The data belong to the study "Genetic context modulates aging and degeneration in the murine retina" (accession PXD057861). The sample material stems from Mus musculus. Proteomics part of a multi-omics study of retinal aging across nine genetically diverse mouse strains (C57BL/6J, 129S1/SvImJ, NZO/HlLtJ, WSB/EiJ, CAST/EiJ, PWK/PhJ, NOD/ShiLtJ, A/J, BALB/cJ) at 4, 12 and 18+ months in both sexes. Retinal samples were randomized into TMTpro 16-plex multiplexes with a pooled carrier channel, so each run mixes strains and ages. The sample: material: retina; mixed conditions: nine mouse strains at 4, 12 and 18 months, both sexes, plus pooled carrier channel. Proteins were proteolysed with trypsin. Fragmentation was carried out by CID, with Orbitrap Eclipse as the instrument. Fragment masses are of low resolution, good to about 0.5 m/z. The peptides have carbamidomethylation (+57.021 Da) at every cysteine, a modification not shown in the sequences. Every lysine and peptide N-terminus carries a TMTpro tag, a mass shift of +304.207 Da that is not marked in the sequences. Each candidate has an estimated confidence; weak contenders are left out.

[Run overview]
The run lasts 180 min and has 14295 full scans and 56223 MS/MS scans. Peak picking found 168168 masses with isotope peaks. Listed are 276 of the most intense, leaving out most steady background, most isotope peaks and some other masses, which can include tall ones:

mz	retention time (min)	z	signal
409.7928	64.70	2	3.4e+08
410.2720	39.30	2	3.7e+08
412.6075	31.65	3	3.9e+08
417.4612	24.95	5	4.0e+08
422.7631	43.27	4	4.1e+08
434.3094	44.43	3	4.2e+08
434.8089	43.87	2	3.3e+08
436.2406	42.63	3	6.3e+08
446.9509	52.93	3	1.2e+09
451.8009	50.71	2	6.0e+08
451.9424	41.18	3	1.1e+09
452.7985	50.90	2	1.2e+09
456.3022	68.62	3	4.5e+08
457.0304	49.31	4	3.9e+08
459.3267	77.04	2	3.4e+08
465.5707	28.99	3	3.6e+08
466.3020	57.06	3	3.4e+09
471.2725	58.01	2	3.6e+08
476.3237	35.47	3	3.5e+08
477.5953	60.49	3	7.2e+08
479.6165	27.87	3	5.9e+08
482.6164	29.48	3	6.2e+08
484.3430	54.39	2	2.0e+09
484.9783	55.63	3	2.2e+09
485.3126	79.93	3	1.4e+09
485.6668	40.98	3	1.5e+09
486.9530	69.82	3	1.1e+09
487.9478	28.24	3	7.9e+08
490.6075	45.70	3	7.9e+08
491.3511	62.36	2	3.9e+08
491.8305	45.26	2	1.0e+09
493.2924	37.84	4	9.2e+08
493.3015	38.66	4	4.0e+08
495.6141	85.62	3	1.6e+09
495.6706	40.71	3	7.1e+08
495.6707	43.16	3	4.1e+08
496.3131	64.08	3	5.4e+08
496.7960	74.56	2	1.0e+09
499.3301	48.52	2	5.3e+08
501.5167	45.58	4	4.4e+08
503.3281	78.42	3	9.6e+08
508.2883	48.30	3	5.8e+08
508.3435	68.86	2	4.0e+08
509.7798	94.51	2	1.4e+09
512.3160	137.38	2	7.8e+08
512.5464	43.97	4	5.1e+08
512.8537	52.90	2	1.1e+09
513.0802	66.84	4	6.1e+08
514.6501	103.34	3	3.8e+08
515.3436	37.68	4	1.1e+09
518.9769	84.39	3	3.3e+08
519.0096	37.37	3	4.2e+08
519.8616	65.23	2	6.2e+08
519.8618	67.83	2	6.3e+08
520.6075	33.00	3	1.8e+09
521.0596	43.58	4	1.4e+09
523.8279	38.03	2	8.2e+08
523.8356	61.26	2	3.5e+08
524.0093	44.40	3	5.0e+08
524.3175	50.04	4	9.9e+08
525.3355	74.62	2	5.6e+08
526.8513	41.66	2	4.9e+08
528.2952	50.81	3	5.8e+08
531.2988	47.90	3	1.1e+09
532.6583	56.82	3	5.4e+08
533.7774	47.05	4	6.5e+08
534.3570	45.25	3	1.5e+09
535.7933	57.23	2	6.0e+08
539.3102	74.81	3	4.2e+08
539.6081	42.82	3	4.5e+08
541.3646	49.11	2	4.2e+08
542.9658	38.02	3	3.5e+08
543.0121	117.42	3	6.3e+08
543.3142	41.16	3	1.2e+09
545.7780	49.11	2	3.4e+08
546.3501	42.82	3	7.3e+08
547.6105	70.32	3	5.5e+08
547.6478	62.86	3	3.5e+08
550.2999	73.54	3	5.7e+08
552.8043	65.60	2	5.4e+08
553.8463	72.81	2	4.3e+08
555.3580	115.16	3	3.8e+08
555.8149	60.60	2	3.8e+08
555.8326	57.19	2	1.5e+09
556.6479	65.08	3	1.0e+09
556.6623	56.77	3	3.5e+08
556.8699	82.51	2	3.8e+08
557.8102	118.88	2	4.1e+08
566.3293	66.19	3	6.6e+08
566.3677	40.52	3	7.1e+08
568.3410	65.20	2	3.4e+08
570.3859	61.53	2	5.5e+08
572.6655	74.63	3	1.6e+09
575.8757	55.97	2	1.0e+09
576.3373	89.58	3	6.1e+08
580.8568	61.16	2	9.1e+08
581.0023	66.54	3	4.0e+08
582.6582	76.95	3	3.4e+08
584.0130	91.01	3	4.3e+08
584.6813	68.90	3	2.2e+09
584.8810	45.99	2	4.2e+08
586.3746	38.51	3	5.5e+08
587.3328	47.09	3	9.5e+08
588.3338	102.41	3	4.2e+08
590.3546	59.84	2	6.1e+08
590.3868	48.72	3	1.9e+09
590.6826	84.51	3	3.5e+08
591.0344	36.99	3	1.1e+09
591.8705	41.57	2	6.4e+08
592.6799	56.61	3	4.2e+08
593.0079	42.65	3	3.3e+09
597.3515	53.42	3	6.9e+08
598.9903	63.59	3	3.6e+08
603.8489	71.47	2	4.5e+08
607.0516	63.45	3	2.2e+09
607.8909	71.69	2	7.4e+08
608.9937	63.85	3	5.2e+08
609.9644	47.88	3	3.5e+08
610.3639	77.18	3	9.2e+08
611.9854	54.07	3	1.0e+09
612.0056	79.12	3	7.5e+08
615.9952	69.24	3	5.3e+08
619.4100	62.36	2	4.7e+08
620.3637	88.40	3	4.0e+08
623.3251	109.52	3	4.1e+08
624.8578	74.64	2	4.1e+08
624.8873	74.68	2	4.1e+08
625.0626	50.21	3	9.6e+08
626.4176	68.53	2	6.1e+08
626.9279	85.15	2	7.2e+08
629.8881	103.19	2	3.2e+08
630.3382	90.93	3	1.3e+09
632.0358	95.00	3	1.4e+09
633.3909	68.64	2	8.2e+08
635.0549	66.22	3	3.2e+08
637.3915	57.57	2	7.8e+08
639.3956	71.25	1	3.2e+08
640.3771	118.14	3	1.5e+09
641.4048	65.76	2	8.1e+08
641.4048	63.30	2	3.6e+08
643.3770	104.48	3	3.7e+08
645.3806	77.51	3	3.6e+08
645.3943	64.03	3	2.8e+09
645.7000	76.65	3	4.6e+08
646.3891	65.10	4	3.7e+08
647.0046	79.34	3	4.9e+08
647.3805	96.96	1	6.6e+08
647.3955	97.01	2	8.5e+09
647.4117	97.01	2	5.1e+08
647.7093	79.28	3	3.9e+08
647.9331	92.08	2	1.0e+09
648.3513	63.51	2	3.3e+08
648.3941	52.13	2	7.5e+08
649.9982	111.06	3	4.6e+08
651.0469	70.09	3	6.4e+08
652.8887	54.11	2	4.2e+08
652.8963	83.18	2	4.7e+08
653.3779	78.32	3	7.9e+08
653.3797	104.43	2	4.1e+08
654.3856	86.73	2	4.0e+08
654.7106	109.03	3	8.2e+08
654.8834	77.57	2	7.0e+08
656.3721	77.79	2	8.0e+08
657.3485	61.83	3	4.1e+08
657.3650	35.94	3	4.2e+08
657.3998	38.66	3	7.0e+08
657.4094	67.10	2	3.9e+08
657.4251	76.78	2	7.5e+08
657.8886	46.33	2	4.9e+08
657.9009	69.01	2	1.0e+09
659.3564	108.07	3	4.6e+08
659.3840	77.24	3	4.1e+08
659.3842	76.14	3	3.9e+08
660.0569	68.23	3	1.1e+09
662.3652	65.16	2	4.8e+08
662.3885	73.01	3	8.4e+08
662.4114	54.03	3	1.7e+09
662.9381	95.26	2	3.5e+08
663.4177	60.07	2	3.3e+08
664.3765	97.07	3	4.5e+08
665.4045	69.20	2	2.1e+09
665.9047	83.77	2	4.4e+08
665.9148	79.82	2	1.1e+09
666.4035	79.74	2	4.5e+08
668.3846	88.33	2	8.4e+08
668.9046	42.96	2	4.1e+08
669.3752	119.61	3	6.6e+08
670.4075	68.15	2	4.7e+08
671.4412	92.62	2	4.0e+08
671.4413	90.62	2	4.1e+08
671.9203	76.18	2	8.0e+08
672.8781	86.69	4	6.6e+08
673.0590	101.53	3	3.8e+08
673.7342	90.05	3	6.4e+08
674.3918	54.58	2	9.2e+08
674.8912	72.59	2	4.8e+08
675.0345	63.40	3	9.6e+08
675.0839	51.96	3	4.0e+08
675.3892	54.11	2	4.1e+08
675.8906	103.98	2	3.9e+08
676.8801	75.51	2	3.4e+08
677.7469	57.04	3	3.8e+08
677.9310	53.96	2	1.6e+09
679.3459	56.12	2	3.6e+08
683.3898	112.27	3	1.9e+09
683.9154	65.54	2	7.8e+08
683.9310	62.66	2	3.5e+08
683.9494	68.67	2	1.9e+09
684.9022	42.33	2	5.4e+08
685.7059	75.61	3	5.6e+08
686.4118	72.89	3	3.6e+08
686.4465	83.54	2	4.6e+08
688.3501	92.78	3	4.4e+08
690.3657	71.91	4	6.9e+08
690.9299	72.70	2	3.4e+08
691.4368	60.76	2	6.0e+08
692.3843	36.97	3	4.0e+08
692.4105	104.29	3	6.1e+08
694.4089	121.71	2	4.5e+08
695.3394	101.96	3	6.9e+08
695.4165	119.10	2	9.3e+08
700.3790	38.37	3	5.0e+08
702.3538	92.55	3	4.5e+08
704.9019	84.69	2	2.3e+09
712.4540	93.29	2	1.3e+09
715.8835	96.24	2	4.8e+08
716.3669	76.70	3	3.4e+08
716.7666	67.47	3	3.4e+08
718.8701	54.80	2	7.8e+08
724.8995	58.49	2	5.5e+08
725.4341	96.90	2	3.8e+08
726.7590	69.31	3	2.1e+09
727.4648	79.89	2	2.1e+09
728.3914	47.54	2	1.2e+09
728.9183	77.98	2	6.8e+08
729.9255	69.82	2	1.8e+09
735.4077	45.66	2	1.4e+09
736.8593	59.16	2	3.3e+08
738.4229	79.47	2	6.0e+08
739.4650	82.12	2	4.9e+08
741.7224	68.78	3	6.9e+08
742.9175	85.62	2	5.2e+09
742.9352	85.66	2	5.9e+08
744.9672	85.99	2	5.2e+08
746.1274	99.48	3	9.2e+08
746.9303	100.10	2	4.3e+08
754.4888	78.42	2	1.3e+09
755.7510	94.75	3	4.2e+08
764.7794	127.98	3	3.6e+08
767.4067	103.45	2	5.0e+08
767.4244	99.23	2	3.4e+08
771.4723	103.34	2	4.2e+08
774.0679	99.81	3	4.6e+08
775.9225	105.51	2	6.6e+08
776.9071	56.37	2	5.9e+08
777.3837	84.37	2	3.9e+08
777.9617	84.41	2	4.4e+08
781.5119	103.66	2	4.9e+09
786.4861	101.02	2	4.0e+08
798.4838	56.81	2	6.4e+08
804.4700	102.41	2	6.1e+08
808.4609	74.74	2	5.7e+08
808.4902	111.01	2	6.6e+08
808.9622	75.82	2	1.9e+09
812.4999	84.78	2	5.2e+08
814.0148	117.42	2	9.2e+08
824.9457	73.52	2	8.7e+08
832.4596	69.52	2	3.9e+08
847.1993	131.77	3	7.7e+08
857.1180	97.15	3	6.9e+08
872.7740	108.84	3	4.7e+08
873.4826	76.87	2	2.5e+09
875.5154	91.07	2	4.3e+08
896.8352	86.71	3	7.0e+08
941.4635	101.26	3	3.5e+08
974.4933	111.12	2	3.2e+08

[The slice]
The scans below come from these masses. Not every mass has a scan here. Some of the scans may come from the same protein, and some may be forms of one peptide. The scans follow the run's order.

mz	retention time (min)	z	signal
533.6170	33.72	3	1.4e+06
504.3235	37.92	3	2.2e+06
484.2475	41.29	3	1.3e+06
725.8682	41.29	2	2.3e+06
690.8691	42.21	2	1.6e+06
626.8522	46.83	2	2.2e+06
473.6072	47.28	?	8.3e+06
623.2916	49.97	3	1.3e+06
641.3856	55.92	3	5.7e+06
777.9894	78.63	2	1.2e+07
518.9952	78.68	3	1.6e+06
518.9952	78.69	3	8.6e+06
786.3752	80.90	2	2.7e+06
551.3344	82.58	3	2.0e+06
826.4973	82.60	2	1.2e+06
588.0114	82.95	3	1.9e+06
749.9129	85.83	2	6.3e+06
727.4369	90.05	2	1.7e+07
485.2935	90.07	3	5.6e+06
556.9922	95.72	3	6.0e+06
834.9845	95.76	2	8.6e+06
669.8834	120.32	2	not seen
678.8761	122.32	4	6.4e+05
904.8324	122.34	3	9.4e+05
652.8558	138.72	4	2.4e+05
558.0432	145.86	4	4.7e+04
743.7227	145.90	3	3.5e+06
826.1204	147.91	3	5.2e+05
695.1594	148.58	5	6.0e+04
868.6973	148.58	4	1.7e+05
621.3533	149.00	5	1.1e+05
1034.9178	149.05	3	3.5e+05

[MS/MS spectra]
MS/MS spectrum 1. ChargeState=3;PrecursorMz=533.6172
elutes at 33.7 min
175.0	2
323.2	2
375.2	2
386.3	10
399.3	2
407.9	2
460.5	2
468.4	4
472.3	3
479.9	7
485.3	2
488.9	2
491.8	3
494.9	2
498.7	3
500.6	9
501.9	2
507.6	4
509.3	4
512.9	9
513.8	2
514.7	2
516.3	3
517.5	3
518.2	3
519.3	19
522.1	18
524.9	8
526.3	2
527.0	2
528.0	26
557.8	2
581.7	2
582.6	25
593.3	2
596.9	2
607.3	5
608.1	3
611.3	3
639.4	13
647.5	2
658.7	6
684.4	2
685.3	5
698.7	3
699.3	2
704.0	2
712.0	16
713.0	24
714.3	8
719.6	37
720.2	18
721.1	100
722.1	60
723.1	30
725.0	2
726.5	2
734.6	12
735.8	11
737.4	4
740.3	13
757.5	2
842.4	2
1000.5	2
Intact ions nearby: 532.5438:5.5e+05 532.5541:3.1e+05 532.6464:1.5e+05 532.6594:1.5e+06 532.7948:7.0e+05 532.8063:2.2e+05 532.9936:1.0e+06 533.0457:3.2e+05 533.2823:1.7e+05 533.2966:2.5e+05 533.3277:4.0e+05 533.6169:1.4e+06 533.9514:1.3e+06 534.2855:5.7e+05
Annotation: 175.0 (y1 +R) | 386.3 (y3 +PN) | 757.5 (y6 +TNR) | 509.3 (y8++ +PY) | 468.4 (b1 +Y) | 582.6 (b2 +N) | 842.4 (b4 +PY) | 472.3 (b5++ +T) | 607.3 (b7++ +NR) | 713.0 (b9++ +PN) | 740.3 (y6-NH3) | 1000.5 (y8-NH3) | 704.0 (b9-H2O++) | 528.0 (precursor-H2O+++)
First choice: YNPYTNRPNR - firm

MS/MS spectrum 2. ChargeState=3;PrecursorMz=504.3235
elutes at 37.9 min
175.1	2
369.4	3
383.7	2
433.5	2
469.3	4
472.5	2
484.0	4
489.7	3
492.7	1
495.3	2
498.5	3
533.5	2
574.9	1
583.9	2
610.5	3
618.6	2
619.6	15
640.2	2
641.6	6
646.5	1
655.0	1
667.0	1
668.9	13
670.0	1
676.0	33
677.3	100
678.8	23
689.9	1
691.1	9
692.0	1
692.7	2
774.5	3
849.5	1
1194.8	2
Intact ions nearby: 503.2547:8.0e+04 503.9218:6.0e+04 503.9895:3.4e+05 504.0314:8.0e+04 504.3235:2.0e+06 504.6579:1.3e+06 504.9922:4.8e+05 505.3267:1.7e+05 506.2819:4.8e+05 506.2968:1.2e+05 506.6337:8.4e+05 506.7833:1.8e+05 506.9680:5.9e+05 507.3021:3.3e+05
Annotation: 175.1 (y1 +R) | 774.5 (y7) | 369.4 (b1++ +K) | 433.5 (b2++ +Q) | 484.0 (b3++ +T) | 619.6 (b6++ +VTA) | 668.9 (b7++ +V) | 610.5 (b6-H2O++) | 498.5 (precursor-H2O+++)
First choice: KQTVTAVR - firm

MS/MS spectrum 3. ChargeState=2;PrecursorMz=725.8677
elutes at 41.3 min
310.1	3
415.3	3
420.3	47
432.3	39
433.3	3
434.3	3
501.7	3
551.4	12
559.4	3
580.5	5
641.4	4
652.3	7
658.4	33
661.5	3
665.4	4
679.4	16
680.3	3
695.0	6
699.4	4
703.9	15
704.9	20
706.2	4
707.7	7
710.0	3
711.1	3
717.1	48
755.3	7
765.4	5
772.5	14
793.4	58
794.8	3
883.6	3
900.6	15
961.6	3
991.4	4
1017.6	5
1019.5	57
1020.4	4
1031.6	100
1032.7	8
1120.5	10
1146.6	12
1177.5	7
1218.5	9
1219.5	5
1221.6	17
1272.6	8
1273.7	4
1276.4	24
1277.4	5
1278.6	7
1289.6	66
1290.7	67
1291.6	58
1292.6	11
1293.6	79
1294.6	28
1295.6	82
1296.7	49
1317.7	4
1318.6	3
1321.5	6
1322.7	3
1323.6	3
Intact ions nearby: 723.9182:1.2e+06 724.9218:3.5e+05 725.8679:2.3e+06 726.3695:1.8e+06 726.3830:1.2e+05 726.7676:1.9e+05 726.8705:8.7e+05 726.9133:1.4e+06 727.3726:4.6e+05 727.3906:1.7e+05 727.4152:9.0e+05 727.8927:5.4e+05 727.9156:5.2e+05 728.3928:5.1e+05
Annotation: 432.3 (y4) | 658.4 (y6 +PE) | 772.5 (y7 +N) | 900.6 (y8 +Q) | 1031.6 (y9 +M) | 420.3 (b1 +D) | 551.4 (b2 +M) | 679.4 (b3 +Q) | 793.4 (b4 +N) | 1019.5 (b6 +PE) | 1120.5 (b7 +T) | 1177.5 (b8 +G) | 415.3 (y4-NH3) | 641.4 (y6-NH3) | 883.6 (y8-NH3) | 661.5 (b3-H2O) | 765.4 (a4) | 717.1 (precursor-H2O++) | 433.3 (y4 iso1) | 680.3 (b3 iso1) | 1020.4 (b6 iso1) | 1032.7 (y9 iso1)
First choice: DMQNPETGVR - firm

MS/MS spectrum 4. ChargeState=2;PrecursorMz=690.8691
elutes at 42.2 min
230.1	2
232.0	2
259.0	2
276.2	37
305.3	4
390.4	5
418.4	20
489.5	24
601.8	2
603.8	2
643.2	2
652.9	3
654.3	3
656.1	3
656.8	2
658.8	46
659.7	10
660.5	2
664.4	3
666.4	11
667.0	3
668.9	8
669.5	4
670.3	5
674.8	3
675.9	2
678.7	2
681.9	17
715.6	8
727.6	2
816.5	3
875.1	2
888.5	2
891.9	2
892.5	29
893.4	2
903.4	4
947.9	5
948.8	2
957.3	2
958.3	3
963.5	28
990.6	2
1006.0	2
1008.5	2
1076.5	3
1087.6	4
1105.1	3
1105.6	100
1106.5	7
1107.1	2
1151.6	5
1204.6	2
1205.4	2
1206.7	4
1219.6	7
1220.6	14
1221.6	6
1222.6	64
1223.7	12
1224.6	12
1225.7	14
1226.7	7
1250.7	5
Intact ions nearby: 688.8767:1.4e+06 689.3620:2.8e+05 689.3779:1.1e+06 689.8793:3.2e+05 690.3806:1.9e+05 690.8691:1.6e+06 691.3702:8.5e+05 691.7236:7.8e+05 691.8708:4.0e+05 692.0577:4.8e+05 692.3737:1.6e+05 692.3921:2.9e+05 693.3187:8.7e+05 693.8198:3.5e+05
Annotation: 276.2 (y2 +TR) | 666.4 (y6) | 892.5 (y8 +PE) | 963.5 (y9 +A) | 418.4 (b1 +L) | 489.5 (b2 +A) | 715.6 (b4 +PE) | 816.5 (b5 +T) | 903.4 (b6 +S) | 990.6 (b7 +S) | 1105.6 (b8 +D) | 1206.7 (b9 +T) | 1087.6 (b8-H2O) | 390.4 (a1) | 681.9 (precursor-H2O++) | 893.4 (y8 iso1) | 1106.5 (b8 iso1)
First choice: LAPETSSDTR - firm

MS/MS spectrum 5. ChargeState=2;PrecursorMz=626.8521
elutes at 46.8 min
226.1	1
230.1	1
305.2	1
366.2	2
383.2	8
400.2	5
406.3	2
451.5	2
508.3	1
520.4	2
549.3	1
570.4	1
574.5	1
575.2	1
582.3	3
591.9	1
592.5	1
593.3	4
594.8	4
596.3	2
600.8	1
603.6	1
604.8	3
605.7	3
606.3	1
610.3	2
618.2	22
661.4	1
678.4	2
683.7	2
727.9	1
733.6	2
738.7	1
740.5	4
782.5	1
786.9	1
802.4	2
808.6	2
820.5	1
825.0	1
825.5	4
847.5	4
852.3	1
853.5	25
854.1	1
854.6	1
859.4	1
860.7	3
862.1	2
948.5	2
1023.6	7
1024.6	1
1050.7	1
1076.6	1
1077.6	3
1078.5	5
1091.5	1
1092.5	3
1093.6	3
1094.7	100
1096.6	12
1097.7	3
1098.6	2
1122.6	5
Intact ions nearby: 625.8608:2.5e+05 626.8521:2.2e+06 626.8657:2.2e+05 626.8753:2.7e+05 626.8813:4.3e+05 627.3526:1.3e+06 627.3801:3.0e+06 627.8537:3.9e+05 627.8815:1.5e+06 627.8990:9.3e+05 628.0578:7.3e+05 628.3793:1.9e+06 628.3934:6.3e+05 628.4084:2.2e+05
Annotation: 400.2 (y3 +PQR) | 847.5 (y7) | 740.5 (b4) | 853.5 (b5 +I) | 1078.5 (b7 +PQ) | 383.2 (y3-NH3) | 825.5 (a5) | 618.2 (precursor-H2O++)
First choice: TNYGIPQR - firm

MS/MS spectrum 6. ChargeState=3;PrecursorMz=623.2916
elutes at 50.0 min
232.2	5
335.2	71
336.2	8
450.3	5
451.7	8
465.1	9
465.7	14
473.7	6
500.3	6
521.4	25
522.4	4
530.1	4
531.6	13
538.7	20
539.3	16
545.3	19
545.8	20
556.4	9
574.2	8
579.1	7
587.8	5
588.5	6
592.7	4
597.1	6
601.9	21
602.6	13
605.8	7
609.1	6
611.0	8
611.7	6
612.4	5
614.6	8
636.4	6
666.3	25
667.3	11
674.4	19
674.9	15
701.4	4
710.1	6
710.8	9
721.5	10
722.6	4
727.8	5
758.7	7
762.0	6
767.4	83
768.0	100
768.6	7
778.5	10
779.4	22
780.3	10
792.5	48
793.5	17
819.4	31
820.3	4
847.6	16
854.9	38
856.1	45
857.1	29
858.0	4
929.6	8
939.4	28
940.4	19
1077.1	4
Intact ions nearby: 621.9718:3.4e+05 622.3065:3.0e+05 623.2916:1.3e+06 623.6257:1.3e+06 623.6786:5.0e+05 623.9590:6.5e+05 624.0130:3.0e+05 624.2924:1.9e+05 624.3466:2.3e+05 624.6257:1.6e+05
Annotation: 335.2 (y2 +CR) | 450.3 (y3 +D) | 579.1 (y4 +E) | 666.3 (y5 +S) | 779.4 (y6 +I) | 939.4 (y7 +C) | 538.7 (y8++ +H) | 574.2 (y9++ +A) | 674.4 (y11++ +SL) | 521.4 (b2 +TD) | 721.5 (b4 +SL) | 792.5 (b5 +A) | 929.6 (b6 +H) | 465.7 (b6++) | 545.3 (b7++ +C) | 601.9 (b8++ +I) | 710.1 (b10++ +SE) | 767.4 (b11++ +D) | 847.6 (b12++ +C) | 636.4 (b9-H2O++) | 522.4 (b2 iso1) | 667.3 (y5 iso1) | 722.6 (b4 iso1) | 780.3 (y6 iso1) | 793.5 (b5 iso1) | 940.4 (y7 iso1)
First choice: TDSLAHCISEDCR - firm

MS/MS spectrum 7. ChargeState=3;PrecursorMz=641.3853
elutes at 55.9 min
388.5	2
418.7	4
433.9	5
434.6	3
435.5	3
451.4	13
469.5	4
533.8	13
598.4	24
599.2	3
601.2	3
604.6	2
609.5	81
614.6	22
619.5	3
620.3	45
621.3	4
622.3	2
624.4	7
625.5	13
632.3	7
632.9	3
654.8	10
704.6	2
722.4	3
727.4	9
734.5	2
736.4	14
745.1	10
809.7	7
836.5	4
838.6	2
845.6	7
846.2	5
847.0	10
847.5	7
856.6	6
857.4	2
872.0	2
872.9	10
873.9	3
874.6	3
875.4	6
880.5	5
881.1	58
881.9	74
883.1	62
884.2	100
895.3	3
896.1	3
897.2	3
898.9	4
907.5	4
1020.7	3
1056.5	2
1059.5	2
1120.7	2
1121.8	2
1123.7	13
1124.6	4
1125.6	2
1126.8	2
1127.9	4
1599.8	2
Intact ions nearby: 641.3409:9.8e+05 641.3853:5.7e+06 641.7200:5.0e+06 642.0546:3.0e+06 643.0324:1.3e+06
Annotation: 451.4 (y1 +K) | 614.6 (y2 +Y) | 727.4 (y3 +I) | 856.6 (y4 +E) | 1056.5 (y6 +AE) | 745.1 (y7++ +K) | 433.9 (b2++ +EK) | 469.5 (b3++ +A) | 533.8 (b4++ +E) | 598.4 (b5++ +E) | 654.8 (b6++ +I)
First choice: EKAEEIYK - good

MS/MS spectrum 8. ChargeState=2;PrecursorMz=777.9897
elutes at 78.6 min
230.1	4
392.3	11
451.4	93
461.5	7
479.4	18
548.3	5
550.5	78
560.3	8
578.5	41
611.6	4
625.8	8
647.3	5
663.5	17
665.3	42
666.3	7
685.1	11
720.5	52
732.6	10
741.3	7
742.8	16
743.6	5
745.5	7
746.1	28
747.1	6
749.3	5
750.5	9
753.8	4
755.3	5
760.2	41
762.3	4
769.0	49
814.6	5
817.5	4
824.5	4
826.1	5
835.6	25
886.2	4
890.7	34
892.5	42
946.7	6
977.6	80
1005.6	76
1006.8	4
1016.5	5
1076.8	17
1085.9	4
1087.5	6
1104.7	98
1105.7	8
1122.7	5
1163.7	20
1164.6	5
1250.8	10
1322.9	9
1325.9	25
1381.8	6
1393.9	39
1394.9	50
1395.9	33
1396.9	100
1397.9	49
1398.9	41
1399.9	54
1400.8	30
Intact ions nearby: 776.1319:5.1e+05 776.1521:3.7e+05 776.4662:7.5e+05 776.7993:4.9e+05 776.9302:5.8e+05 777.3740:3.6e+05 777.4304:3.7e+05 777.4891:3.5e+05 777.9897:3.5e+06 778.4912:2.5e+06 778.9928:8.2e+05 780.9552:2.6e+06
Annotation: 451.4 (y1 +K) | 663.5 (y3 +IV) | 720.5 (y4 +G) | 890.7 (y6 +LG) | 977.6 (y7 +S) | 1076.8 (y8 +V) | 1163.7 (y9 +S) | 392.3 (b1 +S) | 479.4 (b2 +S) | 578.5 (b3 +V) | 665.3 (b4 +S) | 835.6 (b6 +LG) | 892.5 (b7 +G) | 1005.6 (b8 +I) | 1104.7 (b9 +V) | 560.3 (b3-H2O) | 647.3 (b4-H2O) | 817.5 (b6-H2O) | 750.5 (a5) | 550.5 (y2 or a3) | 769.0 (precursor-H2O++) | 666.3 (b4 iso1) | 1006.8 (b8 iso1) | 1105.7 (b9 iso1) | 1164.6 (y9 iso1)
First choice: SSVSLGGIVK - firm

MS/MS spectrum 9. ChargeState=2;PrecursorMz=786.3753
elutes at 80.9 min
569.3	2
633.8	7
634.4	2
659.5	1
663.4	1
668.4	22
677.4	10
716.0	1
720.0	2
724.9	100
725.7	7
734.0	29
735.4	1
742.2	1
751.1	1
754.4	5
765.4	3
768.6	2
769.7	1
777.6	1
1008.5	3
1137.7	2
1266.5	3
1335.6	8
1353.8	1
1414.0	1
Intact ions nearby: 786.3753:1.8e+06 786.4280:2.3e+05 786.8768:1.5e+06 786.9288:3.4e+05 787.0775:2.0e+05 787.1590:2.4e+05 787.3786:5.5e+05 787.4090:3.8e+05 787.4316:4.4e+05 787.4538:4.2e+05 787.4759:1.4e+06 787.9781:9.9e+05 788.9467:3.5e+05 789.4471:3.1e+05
Annotation: 765.4 (b4) | 1008.5 (b6 +DQ) | 1266.5 (b8 +EE) | 1335.6 (b9-H2O)
First choice: TDMIDQEESIS - good

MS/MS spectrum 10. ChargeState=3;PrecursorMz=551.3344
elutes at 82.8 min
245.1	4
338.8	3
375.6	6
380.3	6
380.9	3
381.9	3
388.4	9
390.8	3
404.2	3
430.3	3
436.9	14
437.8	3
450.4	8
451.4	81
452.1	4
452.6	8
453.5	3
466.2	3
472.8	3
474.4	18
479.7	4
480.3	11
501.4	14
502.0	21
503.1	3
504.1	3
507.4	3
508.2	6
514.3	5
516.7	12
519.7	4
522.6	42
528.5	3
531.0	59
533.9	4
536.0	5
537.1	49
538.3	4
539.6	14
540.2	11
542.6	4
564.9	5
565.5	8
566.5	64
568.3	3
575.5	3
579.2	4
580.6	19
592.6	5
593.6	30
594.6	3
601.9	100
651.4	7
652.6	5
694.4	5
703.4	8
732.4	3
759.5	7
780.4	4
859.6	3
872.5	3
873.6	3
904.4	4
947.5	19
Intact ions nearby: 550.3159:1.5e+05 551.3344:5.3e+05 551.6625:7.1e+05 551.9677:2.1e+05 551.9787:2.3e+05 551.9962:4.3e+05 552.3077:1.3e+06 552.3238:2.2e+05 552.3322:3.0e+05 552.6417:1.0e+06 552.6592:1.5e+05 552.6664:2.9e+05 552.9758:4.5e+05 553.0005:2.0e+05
Annotation: 451.4 (y1 +K) | 580.6 (y2 +E) | 651.4 (y3 +A) | 780.4 (y4 +E) | 390.8 (y4++) | 759.5 (b4) | 872.5 (b5 +L) | 436.9 (b5++) | 501.4 (b6++ +E) | 537.1 (b7++ +A) | 514.3 (b2-H2O)
First choice: LNQVLEAEK - good

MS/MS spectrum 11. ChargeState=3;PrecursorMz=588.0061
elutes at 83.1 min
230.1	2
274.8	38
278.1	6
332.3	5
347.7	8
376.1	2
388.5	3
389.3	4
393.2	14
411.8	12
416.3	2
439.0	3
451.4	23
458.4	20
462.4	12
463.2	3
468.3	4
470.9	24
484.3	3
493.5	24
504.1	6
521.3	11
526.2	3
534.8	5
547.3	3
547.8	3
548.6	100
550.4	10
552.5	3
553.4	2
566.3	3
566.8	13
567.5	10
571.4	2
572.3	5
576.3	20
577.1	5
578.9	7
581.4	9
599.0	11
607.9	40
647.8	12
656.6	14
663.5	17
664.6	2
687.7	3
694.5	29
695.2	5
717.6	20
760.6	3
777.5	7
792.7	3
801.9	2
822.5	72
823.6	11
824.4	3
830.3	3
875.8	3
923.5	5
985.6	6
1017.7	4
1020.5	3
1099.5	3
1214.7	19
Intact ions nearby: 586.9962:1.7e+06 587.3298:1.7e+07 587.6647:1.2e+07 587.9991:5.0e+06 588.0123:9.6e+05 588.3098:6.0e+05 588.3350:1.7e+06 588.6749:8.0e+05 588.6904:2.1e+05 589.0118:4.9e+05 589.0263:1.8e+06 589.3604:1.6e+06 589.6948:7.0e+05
Annotation: 451.4 (y1 +K) | 548.6 (y2 +P) | 274.8 (y2++) | 663.5 (y3 +D) | 332.3 (y3++) | 777.5 (y4 +N) | 389.3 (y4++) | 470.9 (y5++ +Y) | 534.8 (y6++ +Q) | 468.3 (b1 +Y) | 581.4 (b2 +L) | 694.5 (b3 +L) | 822.5 (b4 +Q) | 411.8 (b4++) | 985.6 (b5 +Y) | 493.5 (b5++) | 550.4 (b6++ +N) | 1214.7 (b7 +D) | 607.9 (b7++) | 656.6 (b8++ +P) | 923.5 (y5-NH3) | 484.3 (b5-H2O++) | 599.0 (b7-H2O++) | 664.6 (y3 iso1) | 823.6 (b4 iso1)
First choice: YLLQYNDPK - firm

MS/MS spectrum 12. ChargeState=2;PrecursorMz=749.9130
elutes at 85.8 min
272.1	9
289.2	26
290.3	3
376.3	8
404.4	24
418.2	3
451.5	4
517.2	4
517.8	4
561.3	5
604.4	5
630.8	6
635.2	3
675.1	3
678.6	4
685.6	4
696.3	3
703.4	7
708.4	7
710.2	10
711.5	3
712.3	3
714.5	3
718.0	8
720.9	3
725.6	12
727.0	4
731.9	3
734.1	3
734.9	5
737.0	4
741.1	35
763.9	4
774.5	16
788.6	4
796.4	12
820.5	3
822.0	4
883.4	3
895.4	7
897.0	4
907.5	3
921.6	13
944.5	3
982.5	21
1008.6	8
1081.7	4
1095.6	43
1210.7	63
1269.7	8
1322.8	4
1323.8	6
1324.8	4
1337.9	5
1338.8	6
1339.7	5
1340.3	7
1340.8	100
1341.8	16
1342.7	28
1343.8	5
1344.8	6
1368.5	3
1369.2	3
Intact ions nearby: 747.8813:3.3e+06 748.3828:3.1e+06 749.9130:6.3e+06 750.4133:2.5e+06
Annotation: 289.2 (y2 +NR) | 796.4 (y7) | 895.4 (y8 +V) | 982.5 (y9 +S) | 404.4 (b1 +V) | 604.4 (b3 +LS) | 703.4 (b4 +V) | 774.5 (b5 +A) | 921.6 (b6 +F) | 1008.6 (b7 +S) | 1210.7 (b9 +SD) | 1324.8 (b10 +N) | 561.3 (y5-NH3) | 708.4 (y6-NH3) | 685.6 (b4-H2O) | 376.3 (a1) | 1095.6 (y10 or b8) | 741.1 (precursor-H2O++)
First choice: VLSVAFSSDNR - firm

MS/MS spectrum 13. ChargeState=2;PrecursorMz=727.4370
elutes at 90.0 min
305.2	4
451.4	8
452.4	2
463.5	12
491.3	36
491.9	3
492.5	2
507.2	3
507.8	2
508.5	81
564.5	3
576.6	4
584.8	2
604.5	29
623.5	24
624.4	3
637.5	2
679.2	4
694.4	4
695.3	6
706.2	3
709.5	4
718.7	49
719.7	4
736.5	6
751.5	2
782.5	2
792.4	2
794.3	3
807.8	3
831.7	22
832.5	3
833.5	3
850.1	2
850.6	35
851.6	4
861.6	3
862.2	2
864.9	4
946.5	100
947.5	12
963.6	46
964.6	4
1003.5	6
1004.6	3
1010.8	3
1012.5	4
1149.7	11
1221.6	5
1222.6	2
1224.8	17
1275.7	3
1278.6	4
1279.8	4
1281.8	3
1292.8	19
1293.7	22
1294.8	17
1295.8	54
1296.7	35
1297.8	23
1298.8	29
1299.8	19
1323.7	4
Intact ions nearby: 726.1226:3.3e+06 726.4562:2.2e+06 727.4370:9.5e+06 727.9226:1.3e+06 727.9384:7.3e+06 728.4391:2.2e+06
Annotation: 451.4 (y1 +K) | 508.5 (y2 +G) | 623.5 (y3 +D) | 736.5 (y4 +I) | 850.6 (y5 +N) | 963.6 (y6 +I) | 491.3 (b1 +W) | 604.5 (b2 +I) | 831.7 (b4 +NI) | 946.5 (b5 +D) | 1003.5 (b6 +G) | 463.5 (a1) | 718.7 (precursor-H2O++) | 452.4 (y1 iso1) | 624.4 (y3 iso1) | 851.6 (y5 iso1) | 947.5 (b5 iso1) | 964.6 (y6 iso1) | 1004.6 (b6 iso1)
First choice: WINIDGK - firm

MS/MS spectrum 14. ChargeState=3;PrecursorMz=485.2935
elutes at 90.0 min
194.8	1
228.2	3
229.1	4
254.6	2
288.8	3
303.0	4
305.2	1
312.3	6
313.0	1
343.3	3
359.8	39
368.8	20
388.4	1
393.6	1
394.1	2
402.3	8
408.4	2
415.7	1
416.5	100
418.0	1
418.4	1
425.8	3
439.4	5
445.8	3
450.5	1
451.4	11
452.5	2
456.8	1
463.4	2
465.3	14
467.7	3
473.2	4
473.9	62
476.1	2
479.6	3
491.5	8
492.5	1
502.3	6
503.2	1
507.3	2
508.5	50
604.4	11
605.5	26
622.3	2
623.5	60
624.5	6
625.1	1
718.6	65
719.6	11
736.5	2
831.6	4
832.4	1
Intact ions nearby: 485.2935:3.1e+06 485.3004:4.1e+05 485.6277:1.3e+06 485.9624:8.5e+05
The same neutral mass as scan 13, at another charge and at about the same time. Shared peaks include scan 13's b2, b4, y1, y2 and y3.
Annotation: 451.4 (y1 +K) | 508.5 (y2 +G) | 623.5 (y3 +D) | 312.3 (y3++) | 368.8 (y4++ +I) | 425.8 (y5++ +N) | 604.4 (b2 +WI) | 718.6 (b3 +N) | 831.6 (b4 +I) | 416.5 (b4++) | 473.9 (b5++ +D) | 605.5 (y3-H2O) | 359.8 (b3++ or y4-H2O++) | 491.5 (b1 or y2-NH3) | 479.6 (precursor-H2O+++) | 452.5 (y1 iso1) | 624.5 (y3 iso1) | 719.6 (b3 iso1) | 832.4 (b4 iso1)
First choice: WINIDGK - firm

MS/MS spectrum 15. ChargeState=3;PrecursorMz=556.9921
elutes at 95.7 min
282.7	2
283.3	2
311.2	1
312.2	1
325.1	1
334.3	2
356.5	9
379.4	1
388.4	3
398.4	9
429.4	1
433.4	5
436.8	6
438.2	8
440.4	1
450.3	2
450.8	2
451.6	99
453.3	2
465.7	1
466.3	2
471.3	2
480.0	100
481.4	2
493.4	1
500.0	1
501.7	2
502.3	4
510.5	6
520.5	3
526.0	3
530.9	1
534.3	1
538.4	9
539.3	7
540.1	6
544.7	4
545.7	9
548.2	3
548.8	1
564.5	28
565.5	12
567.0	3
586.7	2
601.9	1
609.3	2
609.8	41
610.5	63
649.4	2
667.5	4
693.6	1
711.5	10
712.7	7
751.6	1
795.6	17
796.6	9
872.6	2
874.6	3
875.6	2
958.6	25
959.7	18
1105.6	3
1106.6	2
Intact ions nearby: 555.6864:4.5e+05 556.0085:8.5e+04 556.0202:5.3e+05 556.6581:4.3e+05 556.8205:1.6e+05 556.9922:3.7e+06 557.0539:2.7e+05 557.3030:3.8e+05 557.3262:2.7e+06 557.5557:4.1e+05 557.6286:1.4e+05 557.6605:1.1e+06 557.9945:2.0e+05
Annotation: 451.6 (y1 +K) | 564.5 (y2 +L) | 282.7 (y2++) | 711.5 (y3 +F) | 356.5 (y3++) | 874.6 (y4 +Y) | 667.5 (b3 +QSF) | 795.6 (b4 +Q) | 398.4 (b4++) | 958.6 (b5 +Y) | 480.0 (b5++) | 1105.6 (b6 +F) | 609.8 (b7++ +L) | 565.5 (y2 iso1) | 796.6 (b4 iso1) | 875.6 (y4 iso1) | 959.7 (b5 iso1) | 1106.6 (b6 iso1)
First choice: QSFQYFLK - firm

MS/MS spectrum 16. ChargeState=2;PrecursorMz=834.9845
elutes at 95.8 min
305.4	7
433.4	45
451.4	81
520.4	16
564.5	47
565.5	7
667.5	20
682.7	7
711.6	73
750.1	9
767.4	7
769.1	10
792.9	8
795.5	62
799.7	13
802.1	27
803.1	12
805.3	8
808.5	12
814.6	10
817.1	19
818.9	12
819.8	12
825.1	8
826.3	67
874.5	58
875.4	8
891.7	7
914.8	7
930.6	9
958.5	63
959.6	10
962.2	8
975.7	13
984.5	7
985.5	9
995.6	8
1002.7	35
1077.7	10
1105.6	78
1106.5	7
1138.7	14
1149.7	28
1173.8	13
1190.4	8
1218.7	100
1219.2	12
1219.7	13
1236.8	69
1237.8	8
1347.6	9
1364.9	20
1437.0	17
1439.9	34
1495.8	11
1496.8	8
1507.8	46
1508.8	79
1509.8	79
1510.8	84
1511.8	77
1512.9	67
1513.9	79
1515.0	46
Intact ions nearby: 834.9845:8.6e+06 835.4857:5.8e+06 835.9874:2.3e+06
Same neutral mass as scan 15, at another charge and at about the same time. Shared peaks include that scan's b3, b4, b5, b6, y1, y2, y3 and y4.
Annotation: 451.4 (y1 +K) | 564.5 (y2 +L) | 711.6 (y3 +F) | 874.5 (y4 +Y) | 1002.7 (y5 +Q) | 1149.7 (y6 +F) | 1236.8 (y7 +S) | 520.4 (b2 +QS) | 667.5 (b3 +F) | 795.5 (b4 +Q) | 958.5 (b5 +Y) | 1105.6 (b6 +F) | 1218.7 (b7 +L) | 1077.7 (a6) | 433.4 (b1 or y1-H2O) | 826.3 (precursor-H2O++) | 565.5 (y2 iso1) | 875.4 (y4 iso1) | 959.6 (b5 iso1) | 1106.5 (b6 iso1) | 1237.8 (y7 iso1)
First choice: QSFQYFLK - firm

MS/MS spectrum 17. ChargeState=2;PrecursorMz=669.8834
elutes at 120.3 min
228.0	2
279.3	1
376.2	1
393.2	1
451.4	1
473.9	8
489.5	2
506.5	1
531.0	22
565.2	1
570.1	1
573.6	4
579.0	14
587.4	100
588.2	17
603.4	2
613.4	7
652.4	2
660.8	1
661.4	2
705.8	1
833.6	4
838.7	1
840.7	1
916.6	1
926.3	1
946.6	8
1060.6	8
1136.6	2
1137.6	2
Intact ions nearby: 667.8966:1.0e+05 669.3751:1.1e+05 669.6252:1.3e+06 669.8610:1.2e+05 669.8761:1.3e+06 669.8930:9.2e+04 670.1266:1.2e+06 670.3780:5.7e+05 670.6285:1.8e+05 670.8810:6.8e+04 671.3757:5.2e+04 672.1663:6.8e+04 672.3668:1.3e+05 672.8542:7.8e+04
Annotation: 279.3 (y2 +IF) | 489.5 (b2 +AL) | 833.6 (b5 +SEQ) | 946.6 (b6 +I) | 1060.6 (b7 +N)
First choice: ALSEQINIF - good

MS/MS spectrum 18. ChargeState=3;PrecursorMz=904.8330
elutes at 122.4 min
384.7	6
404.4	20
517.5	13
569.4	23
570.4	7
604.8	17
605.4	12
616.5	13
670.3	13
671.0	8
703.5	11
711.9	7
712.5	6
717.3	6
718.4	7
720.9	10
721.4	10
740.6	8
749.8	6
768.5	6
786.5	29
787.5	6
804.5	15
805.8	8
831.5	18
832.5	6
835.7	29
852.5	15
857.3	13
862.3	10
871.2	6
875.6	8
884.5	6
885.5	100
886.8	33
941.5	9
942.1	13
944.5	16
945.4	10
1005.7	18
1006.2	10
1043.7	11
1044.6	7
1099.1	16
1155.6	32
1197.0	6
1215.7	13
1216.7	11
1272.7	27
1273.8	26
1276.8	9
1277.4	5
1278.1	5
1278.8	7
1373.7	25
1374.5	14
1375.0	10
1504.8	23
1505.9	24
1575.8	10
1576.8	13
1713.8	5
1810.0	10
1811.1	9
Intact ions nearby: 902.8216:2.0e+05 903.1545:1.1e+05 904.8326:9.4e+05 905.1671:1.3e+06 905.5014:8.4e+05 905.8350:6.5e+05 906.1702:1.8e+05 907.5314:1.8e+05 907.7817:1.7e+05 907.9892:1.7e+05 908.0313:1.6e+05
Annotation: 703.5 (y5) | 831.5 (y6 +Q) | 944.5 (y7 +L) | 1043.7 (y8 +V) | 1215.7 (y10 +GD) | 1272.7 (y11 +G) | 1373.7 (y12 +T) | 1504.8 (y13 +M) | 1575.8 (y14 +A) | 857.3 (y15++ +H) | 1810.0 (y16 +P) | 404.4 (b1 +V) | 616.5 (b3 +LV) | 804.5 (b5 +TS) | 569.4 (b8++ +VPH) | 604.8 (b9++ +A) | 670.3 (b10++ +M) | 720.9 (b11++ +T) | 749.8 (b12++ +G) | 835.7 (b14++ +GD) | 941.5 (b16++ +VL) | 1005.7 (b17++ +Q) | 786.5 (b5-H2O) | 711.9 (b11-H2O++) | 740.6 (b12-H2O++) | 875.6 (a6) | 517.5 (b2 or y4) | 787.5 (b5-H2O iso1) | 832.5 (y6 iso1) | 945.4 (y7 iso1) | 1044.6 (y8 iso1) | 1216.7 (y10 iso1) | 1273.8 (y11 iso1) | 1505.9 (y13 iso1) | 1811.1 (y16 iso1)
First choice: VLVTSVPHAMTGGDVLQWITQR - firm

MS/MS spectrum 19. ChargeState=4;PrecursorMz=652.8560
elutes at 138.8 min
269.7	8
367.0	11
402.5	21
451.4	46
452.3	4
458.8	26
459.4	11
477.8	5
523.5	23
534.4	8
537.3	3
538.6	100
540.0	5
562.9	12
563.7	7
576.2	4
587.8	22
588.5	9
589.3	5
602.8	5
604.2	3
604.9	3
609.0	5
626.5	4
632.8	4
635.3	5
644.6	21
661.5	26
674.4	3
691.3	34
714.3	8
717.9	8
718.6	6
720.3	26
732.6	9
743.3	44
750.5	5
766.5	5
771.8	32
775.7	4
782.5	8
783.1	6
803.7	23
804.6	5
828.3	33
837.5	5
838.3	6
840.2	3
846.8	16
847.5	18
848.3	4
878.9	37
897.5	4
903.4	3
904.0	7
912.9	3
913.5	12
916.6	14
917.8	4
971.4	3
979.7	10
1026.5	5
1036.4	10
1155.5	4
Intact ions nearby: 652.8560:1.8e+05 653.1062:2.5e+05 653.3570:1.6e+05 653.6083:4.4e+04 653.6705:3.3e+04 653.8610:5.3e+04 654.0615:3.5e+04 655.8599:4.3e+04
Annotation: 451.4 (y1 +K) | 538.6 (y2 +S) | 562.9 (y8++) | 644.6 (y9++ +Y) | 717.9 (y10++ +F) | 782.5 (y11++ +E) | 732.6 (b4) | 367.0 (b4++) | 803.7 (b5 +A) | 402.5 (b5++) | 916.6 (b6 +I) | 523.5 (b7++ +E) | 661.5 (b9++ +EF) | 743.3 (b10++ +Y) | 771.8 (b11++ +G) | 828.3 (b12++ +L) | 878.9 (b13++ +T) | 979.7 (b15++ +SD) | 1036.4 (b16++ +I) | 452.3 (y1 iso1) | 804.6 (b5 iso1)
First choice: IDAQAIEEFYGLTSDISK - firm

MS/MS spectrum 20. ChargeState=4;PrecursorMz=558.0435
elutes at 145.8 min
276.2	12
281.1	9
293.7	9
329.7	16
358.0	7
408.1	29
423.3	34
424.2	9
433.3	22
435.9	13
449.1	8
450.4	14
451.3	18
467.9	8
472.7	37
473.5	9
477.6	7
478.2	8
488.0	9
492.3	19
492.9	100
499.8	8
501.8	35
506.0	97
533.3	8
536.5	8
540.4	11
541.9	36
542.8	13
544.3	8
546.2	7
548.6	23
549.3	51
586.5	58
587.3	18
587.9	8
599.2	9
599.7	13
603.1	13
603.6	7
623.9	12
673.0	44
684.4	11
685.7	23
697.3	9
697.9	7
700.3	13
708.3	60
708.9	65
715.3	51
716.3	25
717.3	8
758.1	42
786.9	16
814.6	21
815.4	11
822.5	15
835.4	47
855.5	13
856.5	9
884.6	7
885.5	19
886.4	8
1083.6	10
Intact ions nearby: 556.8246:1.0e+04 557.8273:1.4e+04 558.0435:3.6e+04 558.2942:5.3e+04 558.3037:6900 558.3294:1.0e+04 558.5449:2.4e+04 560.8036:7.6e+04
Annotation: 276.2 (y2 +TR) | 423.3 (y3 +F) | 586.5 (y4 +Y) | 293.7 (y4++) | 715.3 (y5 +E) | 814.6 (y6 +V) | 885.5 (y7 +A) | 623.9 (y10++ +VDF) | 786.9 (y13++ +PDL) | 835.4 (y14++ +P) | 433.3 (b1 +Q) | 599.7 (b8++) | 673.0 (b9++ +F) | 708.3 (b10++ +A) | 758.1 (b11++ +V) | 822.5 (b12++ +E) | 697.3 (y5-H2O) | 544.3 (b2-NH3) | 533.3 (a2) | 424.2 (y3 iso1) | 587.3 (y4 iso1) | 716.3 (y5 iso1) | 815.4 (y6 iso1) | 886.4 (y7 iso1)
First choice: QQPPDLVDFAVEYFTR - firm

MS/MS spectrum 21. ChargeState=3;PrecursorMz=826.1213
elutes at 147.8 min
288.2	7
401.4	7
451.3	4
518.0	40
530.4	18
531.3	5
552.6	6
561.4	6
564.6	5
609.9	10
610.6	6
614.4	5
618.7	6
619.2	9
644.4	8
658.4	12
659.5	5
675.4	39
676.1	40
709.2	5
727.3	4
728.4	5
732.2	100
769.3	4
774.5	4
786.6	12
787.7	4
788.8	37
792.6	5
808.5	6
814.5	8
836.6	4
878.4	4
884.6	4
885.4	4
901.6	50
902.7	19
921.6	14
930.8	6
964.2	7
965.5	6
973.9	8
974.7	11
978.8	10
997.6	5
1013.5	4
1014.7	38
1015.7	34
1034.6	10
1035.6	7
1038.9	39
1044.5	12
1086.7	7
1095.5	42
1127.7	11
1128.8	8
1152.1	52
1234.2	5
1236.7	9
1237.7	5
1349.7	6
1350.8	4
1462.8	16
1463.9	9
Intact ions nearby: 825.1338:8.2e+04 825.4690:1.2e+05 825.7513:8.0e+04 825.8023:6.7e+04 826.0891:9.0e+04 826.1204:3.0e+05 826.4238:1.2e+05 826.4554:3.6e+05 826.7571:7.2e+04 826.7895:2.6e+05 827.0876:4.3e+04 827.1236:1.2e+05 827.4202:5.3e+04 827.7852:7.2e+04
Annotation: 288.2 (y2 +LR) | 401.4 (y3 +L) | 530.4 (y4 +E) | 658.4 (y5 +Q) | 786.6 (y6 +Q) | 901.6 (y7 +D) | 451.3 (y7++) | 1014.7 (y8 +L) | 1127.7 (y9 +I) | 564.6 (y9++) | 964.2 (y16++) | 792.6 (b5) | 921.6 (b6 +E) | 1034.6 (b7 +I) | 518.0 (b7++) | 1236.7 (b9 +SD) | 619.2 (b9++) | 1349.7 (b10 +L) | 675.4 (b10++) | 1462.8 (b11 +I) | 732.2 (b11++) | 788.8 (b12++ +L) | 973.9 (b15++ +DQQ) | 1038.9 (b16++ +E) | 1095.5 (b17++ +L) | 1152.1 (b18++ +L) | 884.6 (y7-NH3) | 997.6 (y8-NH3) | 774.5 (b5-H2O) | 609.9 (b9-H2O++) | 531.3 (y4 iso1) | 659.5 (y5 iso1) | 787.7 (y6 iso1) | 902.7 (y7 iso1) | 1035.6 (b7 iso1) | 1128.8 (y9 iso1) | 1237.7 (b9 iso1) | 1350.8 (b10 iso1) | 1463.9 (b11 iso1)
First choice: ASSIEEISDLILDQQELLR - firm

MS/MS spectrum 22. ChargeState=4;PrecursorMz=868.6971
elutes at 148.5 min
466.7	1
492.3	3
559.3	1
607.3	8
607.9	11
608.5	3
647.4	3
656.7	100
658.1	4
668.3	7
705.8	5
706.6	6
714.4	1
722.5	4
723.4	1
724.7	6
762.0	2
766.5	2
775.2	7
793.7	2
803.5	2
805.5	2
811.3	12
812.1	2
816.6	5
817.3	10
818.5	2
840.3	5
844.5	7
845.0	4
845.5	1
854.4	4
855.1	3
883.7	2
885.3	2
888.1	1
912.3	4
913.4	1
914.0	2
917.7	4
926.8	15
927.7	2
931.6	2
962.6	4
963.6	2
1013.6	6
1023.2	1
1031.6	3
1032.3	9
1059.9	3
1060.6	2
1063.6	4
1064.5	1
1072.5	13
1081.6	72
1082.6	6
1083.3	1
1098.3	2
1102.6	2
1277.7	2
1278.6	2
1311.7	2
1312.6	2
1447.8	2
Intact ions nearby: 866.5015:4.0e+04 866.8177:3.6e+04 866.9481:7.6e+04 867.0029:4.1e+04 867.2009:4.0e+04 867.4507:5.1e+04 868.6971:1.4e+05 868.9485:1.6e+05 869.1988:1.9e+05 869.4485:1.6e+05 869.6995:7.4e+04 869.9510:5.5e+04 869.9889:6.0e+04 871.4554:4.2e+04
Annotation: 722.5 (y4) | 1311.7 (y9) | 705.8 (y10++ +V) | 811.3 (y12++ +PI) | 854.4 (y13++ +S) | 962.6 (y15++ +TD) | 931.6 (b6) | 1447.8 (b11) | 926.8 (b15++) | 1081.6 (b18++ +PIV) | 805.5 (y13-H3PO4++) | 816.6 (b13-H2O++) | 656.7 (y9++ or y10-H3PO4++) | 1072.5 (b18-H2O++ or b18-NH3++) | 723.4 (y4 iso1)
First choice: EAEALLQSMGLTTDSPIVPPPMS(+79.97)PSSK - firm

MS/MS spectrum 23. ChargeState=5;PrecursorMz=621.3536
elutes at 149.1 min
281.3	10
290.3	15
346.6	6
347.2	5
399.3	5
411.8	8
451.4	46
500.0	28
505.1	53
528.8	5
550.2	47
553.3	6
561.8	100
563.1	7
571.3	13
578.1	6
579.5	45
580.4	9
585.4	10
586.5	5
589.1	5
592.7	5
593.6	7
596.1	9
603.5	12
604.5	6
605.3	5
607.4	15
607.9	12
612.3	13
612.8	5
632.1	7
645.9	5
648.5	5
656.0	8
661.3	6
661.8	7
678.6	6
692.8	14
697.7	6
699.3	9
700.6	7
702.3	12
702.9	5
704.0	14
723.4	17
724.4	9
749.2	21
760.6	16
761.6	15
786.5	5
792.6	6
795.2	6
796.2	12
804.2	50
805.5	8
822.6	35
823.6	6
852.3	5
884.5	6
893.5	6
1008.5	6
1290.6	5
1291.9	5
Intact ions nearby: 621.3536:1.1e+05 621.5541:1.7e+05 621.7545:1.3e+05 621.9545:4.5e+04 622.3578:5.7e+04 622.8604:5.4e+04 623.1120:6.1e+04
Annotation: 451.4 (y1 +K) | 579.5 (y2 +Q) | 290.3 (y2++) | 550.2 (y7++) | 749.2 (y10++ +PWD) | 792.6 (y11++ +S) | 723.4 (b4) | 822.6 (b5 +V) | 411.8 (b5++) | 1008.5 (b6 +W) | 505.1 (b6++) | 704.0 (b10++) | 760.6 (b11++ +L) | 804.2 (b12++ +S) | 795.2 (b12-H2O++) | 580.4 (y2 iso1) | 724.4 (b4 iso1) | 823.6 (b5 iso1)
First choice: TTSEVWLIDGLSPWDPPVLIQK - firm

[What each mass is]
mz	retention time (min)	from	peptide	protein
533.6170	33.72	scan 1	YNPYTNRPNR	Nxf1
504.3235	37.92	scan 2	KQTVTAVR	Rgs9
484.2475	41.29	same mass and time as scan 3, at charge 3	DMQNPETGVR	Rgs9
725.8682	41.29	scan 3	DMQNPETGVR	Rgs9
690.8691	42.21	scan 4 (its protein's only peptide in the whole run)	LAPETSSDTR	Amer2 (rests on one peptide)
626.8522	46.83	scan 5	TNYGIPQR	Rack1
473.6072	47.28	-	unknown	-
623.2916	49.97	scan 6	TDSLAHCISEDCR	Oard1
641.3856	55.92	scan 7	EKAEEIYK	Rgs9
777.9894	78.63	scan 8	SSVSLGGIVK	Rgs9
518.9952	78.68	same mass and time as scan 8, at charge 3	SSVSLGGIVK	Rgs9
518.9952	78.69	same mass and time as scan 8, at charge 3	SSVSLGGIVK	Rgs9
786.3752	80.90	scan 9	TDMIDQEESIS	Tsnax
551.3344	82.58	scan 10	LNQVLEAEK	Plekhd1
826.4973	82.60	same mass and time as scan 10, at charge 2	LNQVLEAEK	Plekhd1
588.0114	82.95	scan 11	YLLQYNDPK	Ndufb4
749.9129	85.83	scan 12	VLSVAFSSDNR	Rack1
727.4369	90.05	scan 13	WINIDGK	Rgs9
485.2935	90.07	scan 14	WINIDGK	Rgs9
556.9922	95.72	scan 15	QSFQYFLK	Rgs9
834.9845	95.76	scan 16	QSFQYFLK	Rgs9
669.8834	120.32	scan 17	ALSEQINIF	Dync1i2
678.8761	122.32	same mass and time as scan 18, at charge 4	VLVTSVPHAMTGGDVLQWITQR	Rgs9
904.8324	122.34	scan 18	VLVTSVPHAMTGGDVLQWITQR	Rgs9
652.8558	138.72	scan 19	IDAQAIEEFYGLTSDISK	Usp12 (or a close relative)
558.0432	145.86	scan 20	QQPPDLVDFAVEYFTR	Prkar2a
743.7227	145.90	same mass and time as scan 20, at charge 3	QQPPDLVDFAVEYFTR	Prkar2a
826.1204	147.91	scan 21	ASSIEEISDLILDQQELLR	Slc4a8
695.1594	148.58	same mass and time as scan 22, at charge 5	EAEALLQSMGLTTDSPIVPPPMS(+79.97)PSSK	Dync1i2
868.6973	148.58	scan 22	EAEALLQSMGLTTDSPIVPPPMS(+79.97)PSSK	Dync1i2
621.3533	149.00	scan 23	TTSEVWLIDGLSPWDPPVLIQK	Prepl
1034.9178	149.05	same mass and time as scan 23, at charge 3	TTSEVWLIDGLSPWDPPVLIQK	Prepl

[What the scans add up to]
- Scans 2, 3, 7, 8, 13, 14, 15, 16 and 18: 7 peptides of Regulator of G-protein signaling 9 (Rgs9, O54828). These scans cover residues 26-35, 41-62, 216-223, 240-249, 311-318, 345-352 and 362-368 of its 675 residues.
- Scans 5 and 12: 2 peptides of Small ribosomal subunit protein RACK1 (Rack1, P68040). These scans cover residues 50-57 and 108-118 of its 317 residues.
- Scans 17 and 22: 2 peptides of Cytoplasmic dynein 1 intermediate chain 2 (Dync1i2, O88487). These scans cover residues 59-85 and 210-218 of its 612 residues.